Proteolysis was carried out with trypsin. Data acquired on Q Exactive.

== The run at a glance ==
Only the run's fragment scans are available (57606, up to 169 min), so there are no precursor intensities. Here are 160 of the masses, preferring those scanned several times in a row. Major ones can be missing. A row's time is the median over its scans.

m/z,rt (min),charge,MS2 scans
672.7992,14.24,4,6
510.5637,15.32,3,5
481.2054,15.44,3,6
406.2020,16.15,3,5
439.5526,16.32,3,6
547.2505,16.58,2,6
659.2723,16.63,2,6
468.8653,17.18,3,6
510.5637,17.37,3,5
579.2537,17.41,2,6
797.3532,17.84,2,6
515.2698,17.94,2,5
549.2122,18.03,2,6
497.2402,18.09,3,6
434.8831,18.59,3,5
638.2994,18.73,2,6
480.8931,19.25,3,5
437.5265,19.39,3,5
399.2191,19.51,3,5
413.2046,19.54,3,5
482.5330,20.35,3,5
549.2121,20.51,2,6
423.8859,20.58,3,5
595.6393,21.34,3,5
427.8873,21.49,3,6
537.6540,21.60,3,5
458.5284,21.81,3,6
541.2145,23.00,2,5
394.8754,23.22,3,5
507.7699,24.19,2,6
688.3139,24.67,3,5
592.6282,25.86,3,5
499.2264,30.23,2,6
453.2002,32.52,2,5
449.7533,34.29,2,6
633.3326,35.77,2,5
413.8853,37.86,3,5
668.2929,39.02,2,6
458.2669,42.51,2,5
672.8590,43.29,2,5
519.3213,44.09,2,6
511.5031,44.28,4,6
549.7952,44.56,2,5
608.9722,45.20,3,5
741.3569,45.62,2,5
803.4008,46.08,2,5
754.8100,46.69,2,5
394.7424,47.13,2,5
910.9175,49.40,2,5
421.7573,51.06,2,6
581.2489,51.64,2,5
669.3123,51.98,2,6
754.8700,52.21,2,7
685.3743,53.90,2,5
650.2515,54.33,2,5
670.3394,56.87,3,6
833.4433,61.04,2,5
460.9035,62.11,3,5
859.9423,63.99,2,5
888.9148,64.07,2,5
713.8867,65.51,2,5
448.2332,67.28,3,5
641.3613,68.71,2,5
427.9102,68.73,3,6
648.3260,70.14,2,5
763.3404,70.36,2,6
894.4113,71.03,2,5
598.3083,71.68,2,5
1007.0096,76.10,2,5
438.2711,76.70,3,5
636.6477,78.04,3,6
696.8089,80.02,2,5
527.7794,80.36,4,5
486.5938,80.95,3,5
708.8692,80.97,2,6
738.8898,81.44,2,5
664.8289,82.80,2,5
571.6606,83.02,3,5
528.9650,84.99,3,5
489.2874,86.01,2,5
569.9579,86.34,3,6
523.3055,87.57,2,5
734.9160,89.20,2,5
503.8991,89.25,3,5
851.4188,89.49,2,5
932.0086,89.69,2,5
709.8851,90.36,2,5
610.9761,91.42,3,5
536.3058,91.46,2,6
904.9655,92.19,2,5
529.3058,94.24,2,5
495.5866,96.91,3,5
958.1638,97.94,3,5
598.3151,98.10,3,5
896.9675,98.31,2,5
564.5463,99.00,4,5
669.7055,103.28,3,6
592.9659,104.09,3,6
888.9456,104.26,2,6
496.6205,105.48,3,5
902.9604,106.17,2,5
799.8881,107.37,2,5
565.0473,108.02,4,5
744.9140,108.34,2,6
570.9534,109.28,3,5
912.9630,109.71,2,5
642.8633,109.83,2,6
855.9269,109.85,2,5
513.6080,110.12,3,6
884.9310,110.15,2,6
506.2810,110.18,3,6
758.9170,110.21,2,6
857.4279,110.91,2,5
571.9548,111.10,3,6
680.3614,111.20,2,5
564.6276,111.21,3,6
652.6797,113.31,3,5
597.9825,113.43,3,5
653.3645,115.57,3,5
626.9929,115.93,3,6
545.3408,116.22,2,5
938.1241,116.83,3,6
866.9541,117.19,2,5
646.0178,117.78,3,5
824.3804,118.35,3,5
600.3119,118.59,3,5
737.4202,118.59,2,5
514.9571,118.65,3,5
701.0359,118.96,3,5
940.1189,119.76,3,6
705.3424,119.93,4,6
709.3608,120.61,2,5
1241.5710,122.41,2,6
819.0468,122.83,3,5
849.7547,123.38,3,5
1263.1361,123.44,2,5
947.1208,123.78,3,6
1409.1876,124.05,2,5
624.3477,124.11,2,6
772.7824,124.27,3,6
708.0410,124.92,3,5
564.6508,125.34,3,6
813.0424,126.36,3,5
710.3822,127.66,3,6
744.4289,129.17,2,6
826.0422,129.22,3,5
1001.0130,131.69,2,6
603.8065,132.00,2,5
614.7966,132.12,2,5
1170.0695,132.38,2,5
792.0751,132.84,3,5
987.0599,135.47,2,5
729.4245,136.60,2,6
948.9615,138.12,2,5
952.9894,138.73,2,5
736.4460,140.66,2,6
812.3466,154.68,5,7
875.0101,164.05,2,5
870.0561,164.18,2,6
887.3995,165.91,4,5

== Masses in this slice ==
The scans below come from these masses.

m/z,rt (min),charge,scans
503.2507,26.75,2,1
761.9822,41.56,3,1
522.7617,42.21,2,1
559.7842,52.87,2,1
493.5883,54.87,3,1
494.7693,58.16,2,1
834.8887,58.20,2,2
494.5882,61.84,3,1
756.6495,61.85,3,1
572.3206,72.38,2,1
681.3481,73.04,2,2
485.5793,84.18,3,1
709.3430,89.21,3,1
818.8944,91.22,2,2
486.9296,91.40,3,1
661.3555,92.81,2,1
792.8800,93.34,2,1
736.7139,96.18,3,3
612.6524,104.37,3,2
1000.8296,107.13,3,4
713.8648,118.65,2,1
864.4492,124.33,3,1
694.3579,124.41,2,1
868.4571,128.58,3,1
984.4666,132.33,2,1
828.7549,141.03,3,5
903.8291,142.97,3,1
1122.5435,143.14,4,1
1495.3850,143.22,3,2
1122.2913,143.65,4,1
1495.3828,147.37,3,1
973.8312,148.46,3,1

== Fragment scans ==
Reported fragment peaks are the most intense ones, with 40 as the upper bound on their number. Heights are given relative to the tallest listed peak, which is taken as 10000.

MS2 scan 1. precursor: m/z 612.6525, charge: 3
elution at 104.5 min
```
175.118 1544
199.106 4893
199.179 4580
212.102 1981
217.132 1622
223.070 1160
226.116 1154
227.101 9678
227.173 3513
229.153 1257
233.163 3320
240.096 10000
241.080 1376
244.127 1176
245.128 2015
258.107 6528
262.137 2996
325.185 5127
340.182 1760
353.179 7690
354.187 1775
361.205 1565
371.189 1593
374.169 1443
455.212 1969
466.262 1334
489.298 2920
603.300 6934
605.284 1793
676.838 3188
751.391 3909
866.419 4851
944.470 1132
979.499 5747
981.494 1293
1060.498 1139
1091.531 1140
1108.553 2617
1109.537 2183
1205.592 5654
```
Ion assignments: 199.106 = int(PE-28), 199.179 = int(II-28), 217.132 = int(FP-28), 227.101 = int(PE), 227.173 = int(II), 240.096 = b2-18, 241.080 = b2-17, 244.127 = y2-18, 245.128 = int(FP), 258.107 = b2, 262.137 = y2, 340.182 = int(PEI), 353.179 = b3-18, 361.205 = y3, 371.189 = b3, 374.169 = int(FPE), 455.212 = int(PEID), 466.262 = b4-18, 489.298 = y4, 603.300 = y10(2+), 676.838 = y11(2+), 751.391 = y6, 866.419 = y7, 979.499 = y8, 1205.592 = y10
Best hit: EQIIFPEIDFDKVDK [99%]

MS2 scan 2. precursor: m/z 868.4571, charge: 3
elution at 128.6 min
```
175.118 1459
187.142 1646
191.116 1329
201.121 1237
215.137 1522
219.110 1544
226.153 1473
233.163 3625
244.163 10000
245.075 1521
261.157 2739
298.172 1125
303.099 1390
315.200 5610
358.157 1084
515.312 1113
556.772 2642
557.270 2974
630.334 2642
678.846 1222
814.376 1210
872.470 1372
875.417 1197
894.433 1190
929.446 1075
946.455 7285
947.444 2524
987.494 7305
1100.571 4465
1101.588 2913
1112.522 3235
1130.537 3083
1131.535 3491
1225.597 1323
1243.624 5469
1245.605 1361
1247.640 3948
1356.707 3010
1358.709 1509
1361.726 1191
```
Ion assignments: 191.116 = a2, 201.121 = int(SI), 219.110 = b2, 226.153 = y2-18, 233.163 = int(IF-28), 244.163 = y2, 245.075 = int(DE), 261.157 = int(IF), 298.172 = y3-17, 315.200 = y3, 358.157 = int(IDE), 515.312 = y5, 556.772 = b11-18(2+), 557.270 = b11-18(2+) 13C, 630.334 = y6, 872.470 = y8, 875.417 = b8, 946.455 = b9, 987.494 = y9, 1100.571 = y10, 1112.522 = b11-18, 1130.537 = b11, 1131.535 = b11 13C, 1225.597 = b12-18, 1243.624 = b12, 1247.640 = y11, 1356.707 = b13
Best hit: AFAE(me)AEKNAPSIIFIDEIDSIAPK [35%]; else AFAEAE(me)KNAPSIIFIDEIDSIAPK [35%]; else AFAEAEK(me)NAPSIIFIDEIDSIAPK [20%]

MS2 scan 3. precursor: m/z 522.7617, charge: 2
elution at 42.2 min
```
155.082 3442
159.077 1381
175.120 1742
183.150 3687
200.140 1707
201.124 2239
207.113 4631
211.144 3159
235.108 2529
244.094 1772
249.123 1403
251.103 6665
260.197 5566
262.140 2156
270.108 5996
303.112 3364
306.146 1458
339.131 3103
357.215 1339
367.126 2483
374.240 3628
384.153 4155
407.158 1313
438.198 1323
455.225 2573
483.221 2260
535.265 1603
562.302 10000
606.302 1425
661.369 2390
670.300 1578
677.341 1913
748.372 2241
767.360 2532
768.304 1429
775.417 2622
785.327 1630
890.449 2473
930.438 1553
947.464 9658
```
Ion assignments: 155.082 = b2, 260.197 = y2, 270.108 = b3, 303.112 = int(GMN), 357.215 = y3-17, 367.126 = b4-17, 374.240 = y3, 384.153 = b4, 455.225 = a5, 483.221 = b5, 562.302 = y5, 661.369 = y6, 768.304 = b8-17, 775.417 = y7, 785.327 = b8, 890.449 = y8, 930.438 = y9-17, 947.464 = y9
Best hit: PGDNVGMNIK [99%]

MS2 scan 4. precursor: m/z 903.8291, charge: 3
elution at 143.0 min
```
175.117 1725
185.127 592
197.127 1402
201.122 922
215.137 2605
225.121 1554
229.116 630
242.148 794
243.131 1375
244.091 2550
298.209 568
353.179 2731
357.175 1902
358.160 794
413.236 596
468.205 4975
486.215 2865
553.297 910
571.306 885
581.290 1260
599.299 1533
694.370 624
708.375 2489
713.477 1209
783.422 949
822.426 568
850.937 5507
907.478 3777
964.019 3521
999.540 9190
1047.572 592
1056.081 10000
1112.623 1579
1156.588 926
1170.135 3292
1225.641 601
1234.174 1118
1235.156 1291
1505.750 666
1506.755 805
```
Ion assignments: 175.117 = y1, 185.127 = int(IA), 201.122 = int(LS), 215.137 = a2, 225.121 = b2-18, 229.116 = int(DI), 242.148 = int(LQ), 243.131 = b2, 244.091 = int(QD), 298.209 = int(IIA), 353.179 = b3-18, 357.175 = int(LQD), 358.160 = int(LDE), 413.236 = int(DIIA), 468.205 = b4-18, 486.215 = b4, 571.306 = a5, 581.290 = b5-18, 599.299 = b5, 694.370 = b6-18, 708.375 = y12(2+), 713.477 = y6, 783.422 = b7, 822.426 = y14(2+), 850.937 = y15(2+), 907.478 = y16(2+), 964.019 = y17(2+), 999.540 = y18(2+), 1047.572 = y19-17(2+), 1056.081 = y19(2+), 1112.623 = y20(2+), 1156.588 = y10-17, 1170.135 = y21(2+), 1225.641 = y22-17(2+), 1234.174 = y22(2+)
Best hit: ELQDIIAILGLDELSEEDRLVVAR [99%]

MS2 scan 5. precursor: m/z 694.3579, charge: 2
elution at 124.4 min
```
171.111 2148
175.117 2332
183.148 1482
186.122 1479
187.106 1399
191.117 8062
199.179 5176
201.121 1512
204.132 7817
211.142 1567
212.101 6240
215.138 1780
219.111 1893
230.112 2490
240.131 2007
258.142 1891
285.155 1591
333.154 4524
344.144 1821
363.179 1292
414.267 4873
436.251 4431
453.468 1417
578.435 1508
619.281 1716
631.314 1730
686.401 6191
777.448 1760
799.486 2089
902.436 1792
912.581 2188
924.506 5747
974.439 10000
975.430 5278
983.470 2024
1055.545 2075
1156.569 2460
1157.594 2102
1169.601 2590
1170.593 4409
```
Ion assignments: 171.111 = int(IG), 183.148 = int(PI-28), 186.122 = y2-18, 187.106 = y2-17, 191.117 = a2, 204.132 = y2, 211.142 = int(PI), 219.111 = b2, 333.154 = b3, 414.267 = y4, 777.448 = y7, 924.506 = y8, 974.439 = b8, 1055.545 = y9, 1169.601 = y10
Best hit: AFNMFILDPIGK + a sodium ion in place of a proton (+21.982 Da) (site open) [90%]

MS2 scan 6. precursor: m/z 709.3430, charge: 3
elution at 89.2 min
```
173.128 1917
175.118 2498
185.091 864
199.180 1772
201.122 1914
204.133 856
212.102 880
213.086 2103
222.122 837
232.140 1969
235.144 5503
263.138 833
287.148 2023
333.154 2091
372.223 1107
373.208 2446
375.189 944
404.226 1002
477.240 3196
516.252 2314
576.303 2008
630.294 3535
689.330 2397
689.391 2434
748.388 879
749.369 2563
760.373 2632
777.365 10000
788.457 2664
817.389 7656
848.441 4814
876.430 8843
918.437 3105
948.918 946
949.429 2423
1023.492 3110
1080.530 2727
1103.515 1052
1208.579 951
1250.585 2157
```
Ion assignments: 185.091 = int(PD-28), 201.122 = y2-17, 213.086 = int(PD), 287.148 = b2-17, 333.154 = int(FGQ), 404.226 = y3, 516.252 = b4, 630.294 = b5, 689.330 = y6, 749.369 = a6, 760.373 = y7, 777.365 = b6, 817.389 = y8, 848.441 = a7, 876.430 = b7, 918.437 = y9, 1023.492 = b8, 1080.530 = b9, 1103.515 = y11, 1208.579 = b10, 1250.585 = y12
Best hit: FRPDNFVFGQTGAGNNWAK [99%]

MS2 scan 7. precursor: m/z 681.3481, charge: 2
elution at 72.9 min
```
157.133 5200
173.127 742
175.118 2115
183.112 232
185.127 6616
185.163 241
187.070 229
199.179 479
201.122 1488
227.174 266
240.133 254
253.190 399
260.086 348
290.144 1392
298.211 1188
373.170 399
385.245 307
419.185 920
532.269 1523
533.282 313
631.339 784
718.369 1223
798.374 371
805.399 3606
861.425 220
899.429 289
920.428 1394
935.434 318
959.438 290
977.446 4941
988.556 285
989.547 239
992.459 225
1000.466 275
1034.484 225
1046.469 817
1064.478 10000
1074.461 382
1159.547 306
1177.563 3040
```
Ion assignments: 157.133 = a2, 173.127 = int(LS-28), 175.118 = y1, 183.112 = int(LS-18), 185.127 = b2, 199.179 = int(LL-28), 201.122 = int(LS), 227.174 = int(LL), 260.086 = int(SGD), 290.144 = y2, 298.211 = b3, 373.170 = int(LSGD), 385.245 = b4, 419.185 = y3, 532.269 = y4, 631.339 = y5, 718.369 = y6, 805.399 = y7, 920.428 = y8, 959.438 = y9-18, 977.446 = y9, 1046.469 = y10-18, 1064.478 = y10, 1159.547 = y11-18, 1177.563 = y11
Best hit: ALLSGDSSVLEDR [99%]

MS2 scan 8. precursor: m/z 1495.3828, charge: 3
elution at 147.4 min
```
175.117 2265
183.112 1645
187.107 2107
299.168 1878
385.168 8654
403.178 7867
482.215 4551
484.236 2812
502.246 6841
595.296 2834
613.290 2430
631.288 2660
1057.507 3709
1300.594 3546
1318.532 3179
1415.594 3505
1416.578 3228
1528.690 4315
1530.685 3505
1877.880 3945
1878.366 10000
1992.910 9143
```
Ion assignments: 175.117 = y1, 187.107 = b2, 385.168 = b4-18, 403.178 = b4, 482.215 = y3, 484.236 = b5-18, 502.246 = b5, 595.296 = y4, 1057.507 = y8, 1300.594 = y10, 1415.594 = y11, 1528.690 = y12, 1877.880 = y32(2+), 1878.366 = y32(2+) 13C, 1992.910 = b36-18(2+)
Best hit: VSDTVVEPYNATLSVHQLVENADEVM(ox)VLDNEALYDIC(cam)FR [90%]

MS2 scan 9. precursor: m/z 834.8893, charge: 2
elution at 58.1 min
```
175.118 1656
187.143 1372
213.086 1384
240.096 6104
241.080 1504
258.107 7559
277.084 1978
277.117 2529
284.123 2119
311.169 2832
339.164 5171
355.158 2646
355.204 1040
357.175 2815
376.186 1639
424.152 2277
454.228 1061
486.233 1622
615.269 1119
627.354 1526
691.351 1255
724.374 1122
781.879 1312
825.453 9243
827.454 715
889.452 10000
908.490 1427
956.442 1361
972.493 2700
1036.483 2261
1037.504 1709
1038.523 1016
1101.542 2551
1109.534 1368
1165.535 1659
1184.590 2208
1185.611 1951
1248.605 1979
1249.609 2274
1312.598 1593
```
Ion assignments: 175.118 = y1, 240.096 = b2-18, 241.080 = b2-17, 258.107 = b2, 277.084 = int(EM(ox)), 277.117 = int(FE), 339.164 = b3-18, 357.175 = b3, 376.186 = int(VFE), 424.152 = int(FEM(ox)), 486.233 = b4-18, 615.269 = b5-18, 627.354 = y7-64, 691.351 = y7, 825.453 = y9-64, 889.452 = y9, 972.493 = y10-64, 1036.483 = y10, 1165.535 = y11, 1248.605 = y12-64, 1249.609 = y12-64 13C, 1312.598 = y12
Best hit: EQVFEM(ox)PTGGAAIM(ox)R [99%]

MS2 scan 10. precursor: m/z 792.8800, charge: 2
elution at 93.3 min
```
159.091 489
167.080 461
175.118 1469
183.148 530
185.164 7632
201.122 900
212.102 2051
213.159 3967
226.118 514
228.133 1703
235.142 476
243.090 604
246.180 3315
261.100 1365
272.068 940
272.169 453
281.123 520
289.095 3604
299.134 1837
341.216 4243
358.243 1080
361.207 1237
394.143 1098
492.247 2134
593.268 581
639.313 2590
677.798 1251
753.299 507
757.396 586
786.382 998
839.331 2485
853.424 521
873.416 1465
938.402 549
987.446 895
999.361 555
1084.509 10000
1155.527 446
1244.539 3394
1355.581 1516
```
Ion assignments: 185.164 = a2, 212.102 = int(PN), 213.159 = b2, 228.133 = int(VQ), 246.180 = y2, 261.100 = int(QC(cam)-28), 281.123 = int(PNS-18), 289.095 = int(QC(cam)), 299.134 = int(PNS), 341.216 = b3, 361.207 = y3, 394.143 = int(FMD), 492.247 = y4, 593.268 = int(PNSFF), 639.313 = y5, 677.798 = y11-18(2+), 786.382 = y6, 873.416 = y7, 987.446 = y8, 1084.509 = y9, 1244.539 = y10, 1355.581 = y11-17
Best hit: LVQC(cam)PNSFFMDVK [99%]

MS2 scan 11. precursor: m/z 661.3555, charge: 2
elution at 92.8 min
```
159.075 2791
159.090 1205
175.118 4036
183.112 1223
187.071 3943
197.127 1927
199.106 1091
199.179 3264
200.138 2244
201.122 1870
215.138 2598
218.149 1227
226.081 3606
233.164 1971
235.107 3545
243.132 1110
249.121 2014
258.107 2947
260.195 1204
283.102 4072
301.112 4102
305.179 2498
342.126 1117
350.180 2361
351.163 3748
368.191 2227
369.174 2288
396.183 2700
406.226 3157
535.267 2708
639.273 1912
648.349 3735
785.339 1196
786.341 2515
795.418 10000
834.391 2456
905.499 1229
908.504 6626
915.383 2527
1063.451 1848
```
Ion assignments: 159.075 = int(SA), 200.138 = y2-18, 201.122 = y2-17, 215.138 = int(LE-28), 218.149 = y2, 226.081 = b2-18, 243.132 = int(LE), 283.102 = b3-18, 301.112 = b3, 305.179 = y3, 396.183 = b4-18, 406.226 = y4, 535.267 = y5, 648.349 = y6, 795.418 = y7, 908.504 = y8
Best hit: ENGLIFLETSAK [99%]

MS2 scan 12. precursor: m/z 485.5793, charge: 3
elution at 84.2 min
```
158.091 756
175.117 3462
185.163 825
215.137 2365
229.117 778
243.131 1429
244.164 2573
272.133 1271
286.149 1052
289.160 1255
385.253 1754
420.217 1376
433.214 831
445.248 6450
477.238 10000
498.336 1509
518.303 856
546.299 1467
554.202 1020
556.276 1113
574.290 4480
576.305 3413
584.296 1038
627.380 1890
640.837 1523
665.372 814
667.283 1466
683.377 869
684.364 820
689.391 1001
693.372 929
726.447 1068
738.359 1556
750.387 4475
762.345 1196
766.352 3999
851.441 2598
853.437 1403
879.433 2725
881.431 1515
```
Ion assignments: 158.091 = y1-17, 175.117 = y1, 272.133 = y2-17, 286.149 = b2, 289.160 = y2, 433.214 = b3, 445.248 = y4, 518.303 = a4, 546.299 = b4, 556.276 = y5-18, 574.290 = y5, 665.372 = a5, 693.372 = b5, 750.387 = b6, 762.345 = y7, 853.437 = a7, 881.431 = b7
Best hit: ERFLFGMEGVNR [99%]

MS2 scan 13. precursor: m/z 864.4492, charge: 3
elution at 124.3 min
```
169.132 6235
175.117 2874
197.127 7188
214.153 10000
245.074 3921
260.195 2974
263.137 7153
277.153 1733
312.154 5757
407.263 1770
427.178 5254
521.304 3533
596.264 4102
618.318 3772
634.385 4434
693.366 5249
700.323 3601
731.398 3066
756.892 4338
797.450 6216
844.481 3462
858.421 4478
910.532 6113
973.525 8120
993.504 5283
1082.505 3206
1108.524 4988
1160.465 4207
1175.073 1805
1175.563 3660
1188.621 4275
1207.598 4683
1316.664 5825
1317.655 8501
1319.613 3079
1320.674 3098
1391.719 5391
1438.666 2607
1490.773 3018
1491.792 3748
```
Ion assignments: -
Best hit: no confident match

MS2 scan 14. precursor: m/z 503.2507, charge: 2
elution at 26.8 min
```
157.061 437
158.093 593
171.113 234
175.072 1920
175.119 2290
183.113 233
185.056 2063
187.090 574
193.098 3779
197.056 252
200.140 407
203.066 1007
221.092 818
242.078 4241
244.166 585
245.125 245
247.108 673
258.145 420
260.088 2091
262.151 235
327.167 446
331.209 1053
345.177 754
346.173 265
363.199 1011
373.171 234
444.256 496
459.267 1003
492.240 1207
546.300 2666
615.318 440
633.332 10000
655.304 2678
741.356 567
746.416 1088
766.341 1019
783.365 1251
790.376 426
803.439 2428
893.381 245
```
Ion assignments: 158.093 = y1-17, 171.113 = int(GL), 175.072 = a2, 175.119 = y1, 185.056 = b2-18, 203.066 = b2, 242.078 = b3-18, 258.145 = int(SGL), 260.088 = b3, 331.209 = y3, 345.177 = a4, 373.171 = b4, 459.267 = y4, 546.300 = y5, 615.318 = y6-18, 633.332 = y6, 746.416 = y7, 803.439 = y8
Best hit: DSGLSSQGVR [99%]

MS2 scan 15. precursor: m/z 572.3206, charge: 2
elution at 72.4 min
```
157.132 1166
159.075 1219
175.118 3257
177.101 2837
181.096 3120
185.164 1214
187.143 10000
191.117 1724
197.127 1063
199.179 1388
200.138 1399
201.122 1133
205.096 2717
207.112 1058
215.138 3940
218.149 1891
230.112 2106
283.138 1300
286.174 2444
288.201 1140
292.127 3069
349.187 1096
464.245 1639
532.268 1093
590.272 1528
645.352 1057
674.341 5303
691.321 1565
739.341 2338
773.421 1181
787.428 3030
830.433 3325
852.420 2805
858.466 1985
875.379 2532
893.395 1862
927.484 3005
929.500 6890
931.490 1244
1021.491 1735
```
Ion assignments: 175.118 = y1, 187.143 = a2, 197.127 = b2-18, 215.138 = b2, 286.174 = b3, 674.341 = y6, 787.428 = y7, 858.466 = y8, 929.500 = y9
Best hit: TIAALGEDVVR [99%]

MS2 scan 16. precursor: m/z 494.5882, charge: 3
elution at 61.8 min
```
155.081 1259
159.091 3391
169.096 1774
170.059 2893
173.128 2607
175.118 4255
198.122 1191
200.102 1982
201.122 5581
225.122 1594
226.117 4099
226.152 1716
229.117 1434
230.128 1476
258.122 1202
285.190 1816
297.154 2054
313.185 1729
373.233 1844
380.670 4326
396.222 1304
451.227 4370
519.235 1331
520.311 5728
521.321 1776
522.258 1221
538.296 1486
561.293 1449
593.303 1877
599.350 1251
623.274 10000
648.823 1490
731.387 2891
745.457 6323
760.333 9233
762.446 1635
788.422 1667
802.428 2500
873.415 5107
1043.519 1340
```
Ion assignments: 175.118 = y1, 198.122 = a3, 226.117 = b3, 297.154 = b4, 538.296 = b7, 593.303 = y13(2+)
Best hit: GAPAAAVHAGGSVGGFR [90%]

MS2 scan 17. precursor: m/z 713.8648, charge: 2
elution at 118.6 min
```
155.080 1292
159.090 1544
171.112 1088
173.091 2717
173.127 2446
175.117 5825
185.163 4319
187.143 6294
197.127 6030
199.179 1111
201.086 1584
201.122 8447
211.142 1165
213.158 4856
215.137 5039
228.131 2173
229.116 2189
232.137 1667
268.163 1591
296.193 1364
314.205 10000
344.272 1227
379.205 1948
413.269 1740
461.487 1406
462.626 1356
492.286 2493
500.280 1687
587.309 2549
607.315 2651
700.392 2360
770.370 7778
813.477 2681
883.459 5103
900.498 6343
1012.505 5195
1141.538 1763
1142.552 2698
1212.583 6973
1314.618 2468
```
Ion assignments: 155.080 = int(TA-18), 173.091 = int(TA), 175.117 = y1, 187.143 = a2, 197.127 = b2-18, 201.086 = int(AE), 201.122 = int(DL-28), 215.137 = b2, 229.116 = int(DL), 232.137 = y2, 268.163 = b3-18, 379.205 = y3, 492.286 = y4, 607.315 = y5, 770.370 = y6, 883.459 = y7, 1012.505 = y8, 1141.538 = y9, 1212.583 = y10
Best hit: ITAEELYDLFGR [99%]

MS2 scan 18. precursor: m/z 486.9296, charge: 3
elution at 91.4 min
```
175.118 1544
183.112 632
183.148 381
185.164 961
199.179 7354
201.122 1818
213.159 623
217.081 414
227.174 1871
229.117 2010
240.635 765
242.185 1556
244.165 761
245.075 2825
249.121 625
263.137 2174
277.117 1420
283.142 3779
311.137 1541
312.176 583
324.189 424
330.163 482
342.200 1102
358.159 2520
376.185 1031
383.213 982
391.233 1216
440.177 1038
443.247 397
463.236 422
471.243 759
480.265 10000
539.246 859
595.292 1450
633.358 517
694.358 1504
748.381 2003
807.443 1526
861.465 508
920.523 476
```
Ion assignments: 175.118 = y1, 185.164 = int(VI-28), 199.179 = int(IL-28), 201.122 = int(EV-28), 213.159 = int(VI), 227.174 = int(IL), 229.117 = int(EV), 240.635 = y4(2+), 283.142 = a2, 311.137 = b2, 312.176 = y2, 324.189 = int(EVI-18), 342.200 = int(EVI), 383.213 = y3, 440.177 = b3, 463.236 = y4-17, 480.265 = y4, 539.246 = b4, 595.292 = y5, 694.358 = y6, 807.443 = y7, 920.523 = y8
Best hit: FYEVILVDPAHR [99%]

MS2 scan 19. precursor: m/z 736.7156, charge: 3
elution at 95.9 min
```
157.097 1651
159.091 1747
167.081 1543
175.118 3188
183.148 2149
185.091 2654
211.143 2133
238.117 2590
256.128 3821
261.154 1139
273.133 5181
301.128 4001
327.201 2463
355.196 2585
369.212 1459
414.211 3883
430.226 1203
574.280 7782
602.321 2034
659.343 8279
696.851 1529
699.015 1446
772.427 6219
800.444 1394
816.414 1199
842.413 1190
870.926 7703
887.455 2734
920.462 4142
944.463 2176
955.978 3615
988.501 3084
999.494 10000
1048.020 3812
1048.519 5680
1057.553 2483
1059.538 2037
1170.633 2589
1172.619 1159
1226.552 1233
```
Ion assignments: -
Best hit: unassigned

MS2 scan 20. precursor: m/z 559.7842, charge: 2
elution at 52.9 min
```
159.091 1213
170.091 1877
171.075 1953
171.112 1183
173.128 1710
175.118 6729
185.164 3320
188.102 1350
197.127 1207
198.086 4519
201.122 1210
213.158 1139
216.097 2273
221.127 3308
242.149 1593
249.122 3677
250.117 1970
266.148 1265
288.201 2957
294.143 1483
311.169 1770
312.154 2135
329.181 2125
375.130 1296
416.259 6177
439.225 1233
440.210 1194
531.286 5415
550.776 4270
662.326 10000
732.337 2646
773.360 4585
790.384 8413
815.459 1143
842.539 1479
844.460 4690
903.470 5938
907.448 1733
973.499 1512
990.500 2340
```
Ion assignments: 173.128 = int(SL-28), 175.118 = y1, 188.102 = a2, 198.086 = b2-18, 201.122 = int(SL), 216.097 = b2, 242.149 = int(LQ), 266.148 = y4(2+), 288.201 = y2, 311.169 = b3-18, 312.154 = b3-17, 329.181 = b3, 375.130 = int(QMD), 416.259 = y3, 439.225 = b4-18, 440.210 = b4-17, 531.286 = y4, 550.776 = prec-18(2+), 662.326 = y5, 773.360 = y6-17, 790.384 = y6, 903.470 = y7, 990.500 = y8
Best hit: QSLQMDQIR [99%]

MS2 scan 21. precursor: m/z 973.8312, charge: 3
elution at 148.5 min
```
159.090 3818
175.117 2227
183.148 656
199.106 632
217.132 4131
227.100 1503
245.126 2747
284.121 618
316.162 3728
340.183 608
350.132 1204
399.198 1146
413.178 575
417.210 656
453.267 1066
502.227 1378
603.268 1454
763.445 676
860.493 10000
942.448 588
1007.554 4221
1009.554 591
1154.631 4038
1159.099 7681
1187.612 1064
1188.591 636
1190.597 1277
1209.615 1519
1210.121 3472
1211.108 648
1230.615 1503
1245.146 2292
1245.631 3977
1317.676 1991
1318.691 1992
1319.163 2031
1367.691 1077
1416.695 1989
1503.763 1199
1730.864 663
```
Ion assignments: 159.090 = Imm-W, 175.117 = y1, 199.106 = int(TP), 217.132 = int(PF-28), 245.126 = int(PF), 284.121 = b3, 316.162 = int(PFA), 340.183 = int(PLE), 413.178 = b4-18, 417.210 = int(PFAT), 453.267 = int(PLEI), 502.227 = b5, 603.268 = b6, 763.445 = y6, 860.493 = y7, 942.448 = b9, 1007.554 = y8, 1154.631 = y9, 1159.099 = y18(2+), 1209.615 = y19(2+), 1210.121 = y19(2+) 13C, 1245.146 = y20(2+), 1317.676 = y10, 1318.691 = y21(2+), 1416.695 = b13, 1503.763 = y11
Best hit: ADPFATPLEILPEWYFFPTFNLLR plus a sodium ion in place of a proton (+21.982 Da), site not determined [90%]

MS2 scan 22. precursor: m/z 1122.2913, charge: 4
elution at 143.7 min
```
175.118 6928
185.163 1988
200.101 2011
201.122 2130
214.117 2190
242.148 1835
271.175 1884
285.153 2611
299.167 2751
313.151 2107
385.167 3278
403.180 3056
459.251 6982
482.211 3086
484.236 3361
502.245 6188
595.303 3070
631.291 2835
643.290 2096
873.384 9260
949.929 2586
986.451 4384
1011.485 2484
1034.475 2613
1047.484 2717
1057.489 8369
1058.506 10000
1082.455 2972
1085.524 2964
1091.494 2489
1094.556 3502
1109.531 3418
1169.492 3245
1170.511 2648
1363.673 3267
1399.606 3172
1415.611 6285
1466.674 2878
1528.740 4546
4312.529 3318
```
Ion assignments: 175.118 = y1, 385.167 = b4-18, 403.180 = b4, 482.211 = y3, 484.236 = b5-18, 502.245 = b5, 595.303 = y4, 873.384 = y6, 986.451 = y7, 1057.489 = y8, 1415.611 = y11
Best hit: VSDTVVEPYNATLSVHQLVENADEVM(ox)VLDNEALYDIC(cam)FR selected as M+2 [50%]

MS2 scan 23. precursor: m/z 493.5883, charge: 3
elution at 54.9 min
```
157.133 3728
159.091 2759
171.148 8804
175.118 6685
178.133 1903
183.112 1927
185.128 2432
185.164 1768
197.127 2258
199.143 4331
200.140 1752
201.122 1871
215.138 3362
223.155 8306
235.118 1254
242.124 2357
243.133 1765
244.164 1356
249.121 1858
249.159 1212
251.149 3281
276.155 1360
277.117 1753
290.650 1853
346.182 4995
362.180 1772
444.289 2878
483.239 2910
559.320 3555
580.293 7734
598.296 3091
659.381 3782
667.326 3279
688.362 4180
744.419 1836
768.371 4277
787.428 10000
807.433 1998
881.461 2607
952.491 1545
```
Ion assignments: 157.133 = int(AL-28), 175.118 = y1, 185.128 = int(AL), 197.127 = int(LT-18), 215.138 = int(LT), 223.155 = a2, 235.118 = int(PH), 242.124 = y5(2+), 243.133 = int(IE), 249.121 = int(EF-28), 251.149 = b2, 277.117 = int(EF), 290.650 = y6(2+), 346.182 = y4, 362.180 = b3-18, 483.239 = y5, 580.293 = y6, 598.296 = b5, 667.326 = y7, 768.371 = y8, 881.461 = y9, 952.491 = y10
Best hit: HIEFALTSPHGGGR [99%]

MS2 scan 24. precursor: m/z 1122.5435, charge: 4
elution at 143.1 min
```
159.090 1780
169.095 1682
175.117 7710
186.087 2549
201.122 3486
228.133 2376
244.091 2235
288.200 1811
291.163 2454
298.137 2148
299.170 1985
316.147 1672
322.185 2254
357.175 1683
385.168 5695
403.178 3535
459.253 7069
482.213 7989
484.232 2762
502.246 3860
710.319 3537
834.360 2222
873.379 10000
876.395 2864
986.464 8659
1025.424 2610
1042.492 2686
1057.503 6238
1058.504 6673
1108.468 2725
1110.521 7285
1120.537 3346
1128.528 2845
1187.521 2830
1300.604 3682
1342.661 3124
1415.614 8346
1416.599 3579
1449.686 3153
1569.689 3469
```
Ion assignments: 169.095 = b2-18, 175.117 = y1, 186.087 = int(NA), 201.122 = int(TV), 244.091 = int(EN), 298.137 = int(DTV-18), 316.147 = int(DTV), 322.185 = y2, 385.168 = b4-18, 403.178 = b4, 482.213 = y3, 484.232 = b5-18, 502.246 = b5, 710.319 = y5, 873.379 = y6, 986.464 = y7, 1057.503 = y8, 1058.504 = y8 13C, 1415.614 = y11
Best hit: VSDTVVEPYNATLSVHQLVENADEVM(ox)VLDNEALYDIC(cam)FR selected as M+3 [75%]

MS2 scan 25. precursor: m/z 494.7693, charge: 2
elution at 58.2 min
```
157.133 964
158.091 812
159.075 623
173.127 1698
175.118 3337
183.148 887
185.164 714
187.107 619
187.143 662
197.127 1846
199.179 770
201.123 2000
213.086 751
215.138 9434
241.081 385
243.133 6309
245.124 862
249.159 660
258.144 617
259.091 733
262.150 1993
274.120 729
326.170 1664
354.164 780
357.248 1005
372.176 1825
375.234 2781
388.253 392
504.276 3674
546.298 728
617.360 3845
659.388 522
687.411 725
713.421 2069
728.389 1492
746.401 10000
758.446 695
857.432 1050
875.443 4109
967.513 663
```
Ion assignments: -
Best hit: none found

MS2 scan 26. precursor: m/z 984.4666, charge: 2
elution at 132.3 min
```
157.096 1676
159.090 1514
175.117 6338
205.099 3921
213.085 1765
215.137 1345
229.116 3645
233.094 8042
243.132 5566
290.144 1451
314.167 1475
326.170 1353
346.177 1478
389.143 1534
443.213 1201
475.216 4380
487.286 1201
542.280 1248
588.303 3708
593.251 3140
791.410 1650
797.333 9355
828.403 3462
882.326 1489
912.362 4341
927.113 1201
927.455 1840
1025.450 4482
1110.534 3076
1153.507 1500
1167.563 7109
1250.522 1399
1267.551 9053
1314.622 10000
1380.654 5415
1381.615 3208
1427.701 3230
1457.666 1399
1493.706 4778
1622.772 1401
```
Ion assignments: 175.117 = y1, 205.099 = a2, 215.137 = int(LE-28), 229.116 = int(LD), 233.094 = b2, 243.132 = int(LE), 290.144 = y2, 346.177 = b3, 475.216 = b4, 588.303 = b5, 593.251 = y5, 797.333 = y7, 912.362 = y8, 1025.450 = y9, 1153.507 = y10, 1250.522 = y11-17, 1267.551 = y11, 1380.654 = y12, 1493.706 = y13, 1622.772 = y14
Best hit: TMLELLNQLDGFSSEDR [90%]

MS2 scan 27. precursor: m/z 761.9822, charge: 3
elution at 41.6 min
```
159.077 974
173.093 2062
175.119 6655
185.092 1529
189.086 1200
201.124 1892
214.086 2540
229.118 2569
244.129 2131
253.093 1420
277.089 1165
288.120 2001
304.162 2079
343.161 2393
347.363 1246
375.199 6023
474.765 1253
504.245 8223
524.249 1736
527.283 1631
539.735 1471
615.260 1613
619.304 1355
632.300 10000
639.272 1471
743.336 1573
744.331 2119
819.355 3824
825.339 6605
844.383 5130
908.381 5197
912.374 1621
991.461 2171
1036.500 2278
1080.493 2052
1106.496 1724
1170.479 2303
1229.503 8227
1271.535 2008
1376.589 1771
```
Ion assignments: 159.077 = b2, 175.119 = y1, 189.086 = int(ST), 201.124 = int(EV-28), 229.118 = int(EV), 253.093 = int(HD), 288.120 = b3, 304.162 = y2, 375.199 = y3, 504.245 = y4, 524.249 = b5, 615.260 = b12(2+), 632.300 = y5, 639.272 = b6, 743.336 = y6-18, 825.339 = b8, 844.383 = y7-64, 908.381 = y7, 912.374 = b9, 1170.479 = y9, 1229.503 = b12, 1271.535 = y10
Best hit: TGEVHDGESTTDFM(ox)EQEAER [99%]

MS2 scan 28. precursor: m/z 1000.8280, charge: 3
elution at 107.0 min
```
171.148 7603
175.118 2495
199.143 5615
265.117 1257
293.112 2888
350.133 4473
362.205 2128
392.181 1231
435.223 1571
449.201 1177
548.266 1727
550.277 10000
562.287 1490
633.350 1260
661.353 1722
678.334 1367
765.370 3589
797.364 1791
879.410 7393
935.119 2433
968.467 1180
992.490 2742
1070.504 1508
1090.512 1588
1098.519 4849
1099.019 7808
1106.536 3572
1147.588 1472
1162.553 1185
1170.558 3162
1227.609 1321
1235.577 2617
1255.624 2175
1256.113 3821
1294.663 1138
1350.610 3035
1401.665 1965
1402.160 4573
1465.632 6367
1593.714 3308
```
Ion assignments: 171.148 = a2, 175.118 = y1, 199.143 = b2, 350.133 = int(YEG), 362.205 = b3, 392.181 = int(VYE), 449.201 = int(VYEG), 548.266 = b5, 661.353 = b6, 1170.558 = y20(2+), 1255.624 = y22(2+), 1401.665 = y24(2+), 1402.160 = y24(2+) 13C
Best hit: VVYEGLKGGLDFLKDDENINSQPFM(ox)R [85%]

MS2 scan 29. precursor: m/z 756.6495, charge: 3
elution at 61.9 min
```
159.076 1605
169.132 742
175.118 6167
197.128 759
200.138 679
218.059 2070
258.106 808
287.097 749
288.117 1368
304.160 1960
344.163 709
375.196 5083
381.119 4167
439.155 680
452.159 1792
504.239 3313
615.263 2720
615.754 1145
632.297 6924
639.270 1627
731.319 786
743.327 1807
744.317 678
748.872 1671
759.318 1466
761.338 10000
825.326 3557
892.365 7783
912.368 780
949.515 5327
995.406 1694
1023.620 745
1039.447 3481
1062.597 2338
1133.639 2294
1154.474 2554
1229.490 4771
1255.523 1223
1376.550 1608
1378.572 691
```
Relative to scan 27, the neutral mass is about 16.00 Da lighter. Recurring here: scan 27's b8, b9, b12, y1, y2, y3, y4 and y5. Moved by the same mass: that scan's y9 to 1154.474, y10 to 1255.523.
Ion assignments: 159.076 = b2, 175.118 = y1, 258.106 = int(EQ), 288.117 = b3, 304.160 = y2, 375.196 = y3, 439.155 = int(HDGE), 504.239 = y4, 632.297 = y5, 639.270 = b6, 743.327 = y6-18, 744.317 = y6-17, 761.338 = y6, 825.326 = b8, 912.368 = b9, 995.406 = b10-18, 1039.447 = y8, 1154.474 = y9, 1229.490 = b12, 1255.523 = y10, 1376.550 = b13
Best hit: TGEVHDGESTTDFMEQEAER [99%]

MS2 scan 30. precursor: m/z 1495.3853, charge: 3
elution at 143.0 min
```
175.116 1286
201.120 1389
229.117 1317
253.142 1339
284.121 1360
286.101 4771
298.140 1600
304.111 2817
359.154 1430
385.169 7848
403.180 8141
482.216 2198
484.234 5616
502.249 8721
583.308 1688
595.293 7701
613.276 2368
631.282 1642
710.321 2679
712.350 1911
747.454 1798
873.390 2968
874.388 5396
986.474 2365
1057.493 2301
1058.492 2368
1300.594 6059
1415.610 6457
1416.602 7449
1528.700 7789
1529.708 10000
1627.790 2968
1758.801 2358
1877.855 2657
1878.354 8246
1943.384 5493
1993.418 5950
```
The same precursor as scan 8, but 4 min earlier. The peaks in common include that scan's y1, y3, y4, y8, y10, y11, y12 and y32(2+).
Ion assignments: 175.116 = y1, 201.120 = int(TV), 229.117 = int(VE), 284.121 = b3-18, 286.101 = int(SDT-18), 304.111 = int(SDT), 385.169 = b4-18, 403.180 = b4, 482.216 = y3, 484.234 = b5-18, 502.249 = b5, 583.308 = b6-18, 595.293 = y4, 710.321 = y5, 712.350 = b7-18, 873.390 = y6, 986.474 = y7, 1057.493 = y8, 1058.492 = y8 13C, 1300.594 = y10, 1415.610 = y11, 1416.602 = y11 13C, 1528.700 = y12, 1529.708 = y12 13C, 1627.790 = y13, 1877.855 = y32(2+), 1878.354 = y32(2+) 13C, 1993.418 = b36-17(2+)
Best hit: VSDTVVEPYNATLSVHQLVENADEVM(ox)VLDNEALYDIC(cam)FR [85%]

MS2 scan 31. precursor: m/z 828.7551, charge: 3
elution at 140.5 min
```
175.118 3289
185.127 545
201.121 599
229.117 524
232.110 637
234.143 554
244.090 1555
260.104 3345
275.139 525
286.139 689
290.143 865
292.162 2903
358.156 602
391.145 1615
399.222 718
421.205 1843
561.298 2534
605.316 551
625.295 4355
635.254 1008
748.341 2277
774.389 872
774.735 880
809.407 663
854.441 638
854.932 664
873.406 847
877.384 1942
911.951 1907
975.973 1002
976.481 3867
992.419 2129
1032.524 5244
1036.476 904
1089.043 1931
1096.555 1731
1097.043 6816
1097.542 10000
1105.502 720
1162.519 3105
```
Ion assignments: 175.118 = y1, 185.127 = int(IA), 201.121 = int(LS), 229.117 = int(LD), 275.139 = b2-17, 286.139 = int(GLD), 290.143 = y2, 292.162 = b2, 358.156 = int(LDE), 399.222 = int(LGLD), 421.205 = b3, 605.316 = b10(2+), 635.254 = y5, 748.341 = y6, 774.389 = y20(3+), 877.384 = y7, 911.951 = y16(2+), 975.973 = y17(2+), 992.419 = y8, 1032.524 = y18(2+), 1089.043 = b19-18(2+), 1096.555 = b9, 1097.043 = y19(2+), 1097.542 = y19(2+) 13C, 1105.502 = y9, 1162.519 = y10
Best hit: YKELQDIIAILGLDELSEEDR plus a sodium ion in place of a proton (+21.982 Da), site not determined [90%]

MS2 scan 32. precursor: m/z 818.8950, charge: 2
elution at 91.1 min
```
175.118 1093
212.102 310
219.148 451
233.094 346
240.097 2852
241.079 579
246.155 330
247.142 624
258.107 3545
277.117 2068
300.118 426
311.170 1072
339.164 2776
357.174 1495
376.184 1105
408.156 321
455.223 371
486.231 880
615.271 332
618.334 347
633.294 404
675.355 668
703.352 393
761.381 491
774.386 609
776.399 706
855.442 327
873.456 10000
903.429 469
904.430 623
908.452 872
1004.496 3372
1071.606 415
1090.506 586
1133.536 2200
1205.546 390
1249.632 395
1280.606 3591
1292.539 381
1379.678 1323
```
Against scan 9, this peptide measures about 31.99 Da lighter. Shared peaks include that scan's b2, b3 and y1. Shifted by that mass: scan 9's y10 to 1004.496, y11 to 1133.536, y12 to 1280.606.
Ion assignments: 175.118 = y1, 219.148 = int(VF-28), 240.097 = b2-18, 241.079 = b2-17, 247.142 = int(VF), 258.107 = b2, 277.117 = int(FE), 339.164 = b3-18, 357.174 = b3, 376.184 = int(VFE), 408.156 = int(FEM), 455.223 = int(PTGGAA), 486.231 = b4-18, 615.271 = b5-18, 618.334 = y6, 675.355 = y7, 776.399 = y8, 855.442 = y9-18, 873.456 = y9, 1004.496 = y10, 1133.536 = y11, 1280.606 = y12, 1379.678 = y13
Best hit: EQVFEMPTGGAAIMR [99%]

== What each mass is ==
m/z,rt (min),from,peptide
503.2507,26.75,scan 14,DSGLSSQGVR
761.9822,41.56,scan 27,TGEVHDGESTTDFM(ox)EQEAER
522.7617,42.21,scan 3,PGDNVGMNIK
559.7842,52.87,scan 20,QSLQMDQIR
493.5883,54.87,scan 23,HIEFALTSPHGGGR
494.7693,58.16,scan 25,no label
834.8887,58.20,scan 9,EQVFEM(ox)PTGGAAIM(ox)R
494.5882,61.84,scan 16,GAPAAAVHAGGSVGGFR
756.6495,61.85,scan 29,TGEVHDGESTTDFMEQEAER
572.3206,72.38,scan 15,TIAALGEDVVR
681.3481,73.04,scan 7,ALLSGDSSVLEDR
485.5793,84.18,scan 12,ERFLFGMEGVNR
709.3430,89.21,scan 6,FRPDNFVFGQTGAGNNWAK
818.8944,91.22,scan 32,EQVFEMPTGGAAIMR
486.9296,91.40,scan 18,FYEVILVDPAHR
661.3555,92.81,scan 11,ENGLIFLETSAK
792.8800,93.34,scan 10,LVQC(cam)PNSFFMDVK
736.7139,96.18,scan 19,no label
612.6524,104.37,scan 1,EQIIFPEIDFDKVDK
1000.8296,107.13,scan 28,VVYEGLKGGLDFLKDDENINSQPFM(ox)R
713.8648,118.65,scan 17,ITAEELYDLFGR
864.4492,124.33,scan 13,no label
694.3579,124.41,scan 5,"AFNMFILDPIGK plus a sodium ion in place of a proton (+21.982 Da), site not determined"
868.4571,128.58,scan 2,AFAE(me)AEKNAPSIIFIDEIDSIAPK (site uncertain)
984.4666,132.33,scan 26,TMLELLNQLDGFSSEDR
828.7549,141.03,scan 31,"YKELQDIIAILGLDELSEEDR plus a sodium ion in place of a proton (+21.982 Da), site not determined"
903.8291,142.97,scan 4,ELQDIIAILGLDELSEEDRLVVAR
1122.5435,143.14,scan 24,VSDTVVEPYNATLSVHQLVENADEVM(ox)VLDNEALYDIC(cam)FR selected as M+3 (uncertain)
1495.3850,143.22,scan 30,VSDTVVEPYNATLSVHQLVENADEVM(ox)VLDNEALYDIC(cam)FR
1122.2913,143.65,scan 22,VSDTVVEPYNATLSVHQLVENADEVM(ox)VLDNEALYDIC(cam)FR selected as M+2 (uncertain)
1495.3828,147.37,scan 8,VSDTVVEPYNATLSVHQLVENADEVM(ox)VLDNEALYDIC(cam)FR
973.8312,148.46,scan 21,ADPFATPLEILPEWYFFPTFNLLR with a sodium ion in place of a proton (+21.982 Da); the site is not settled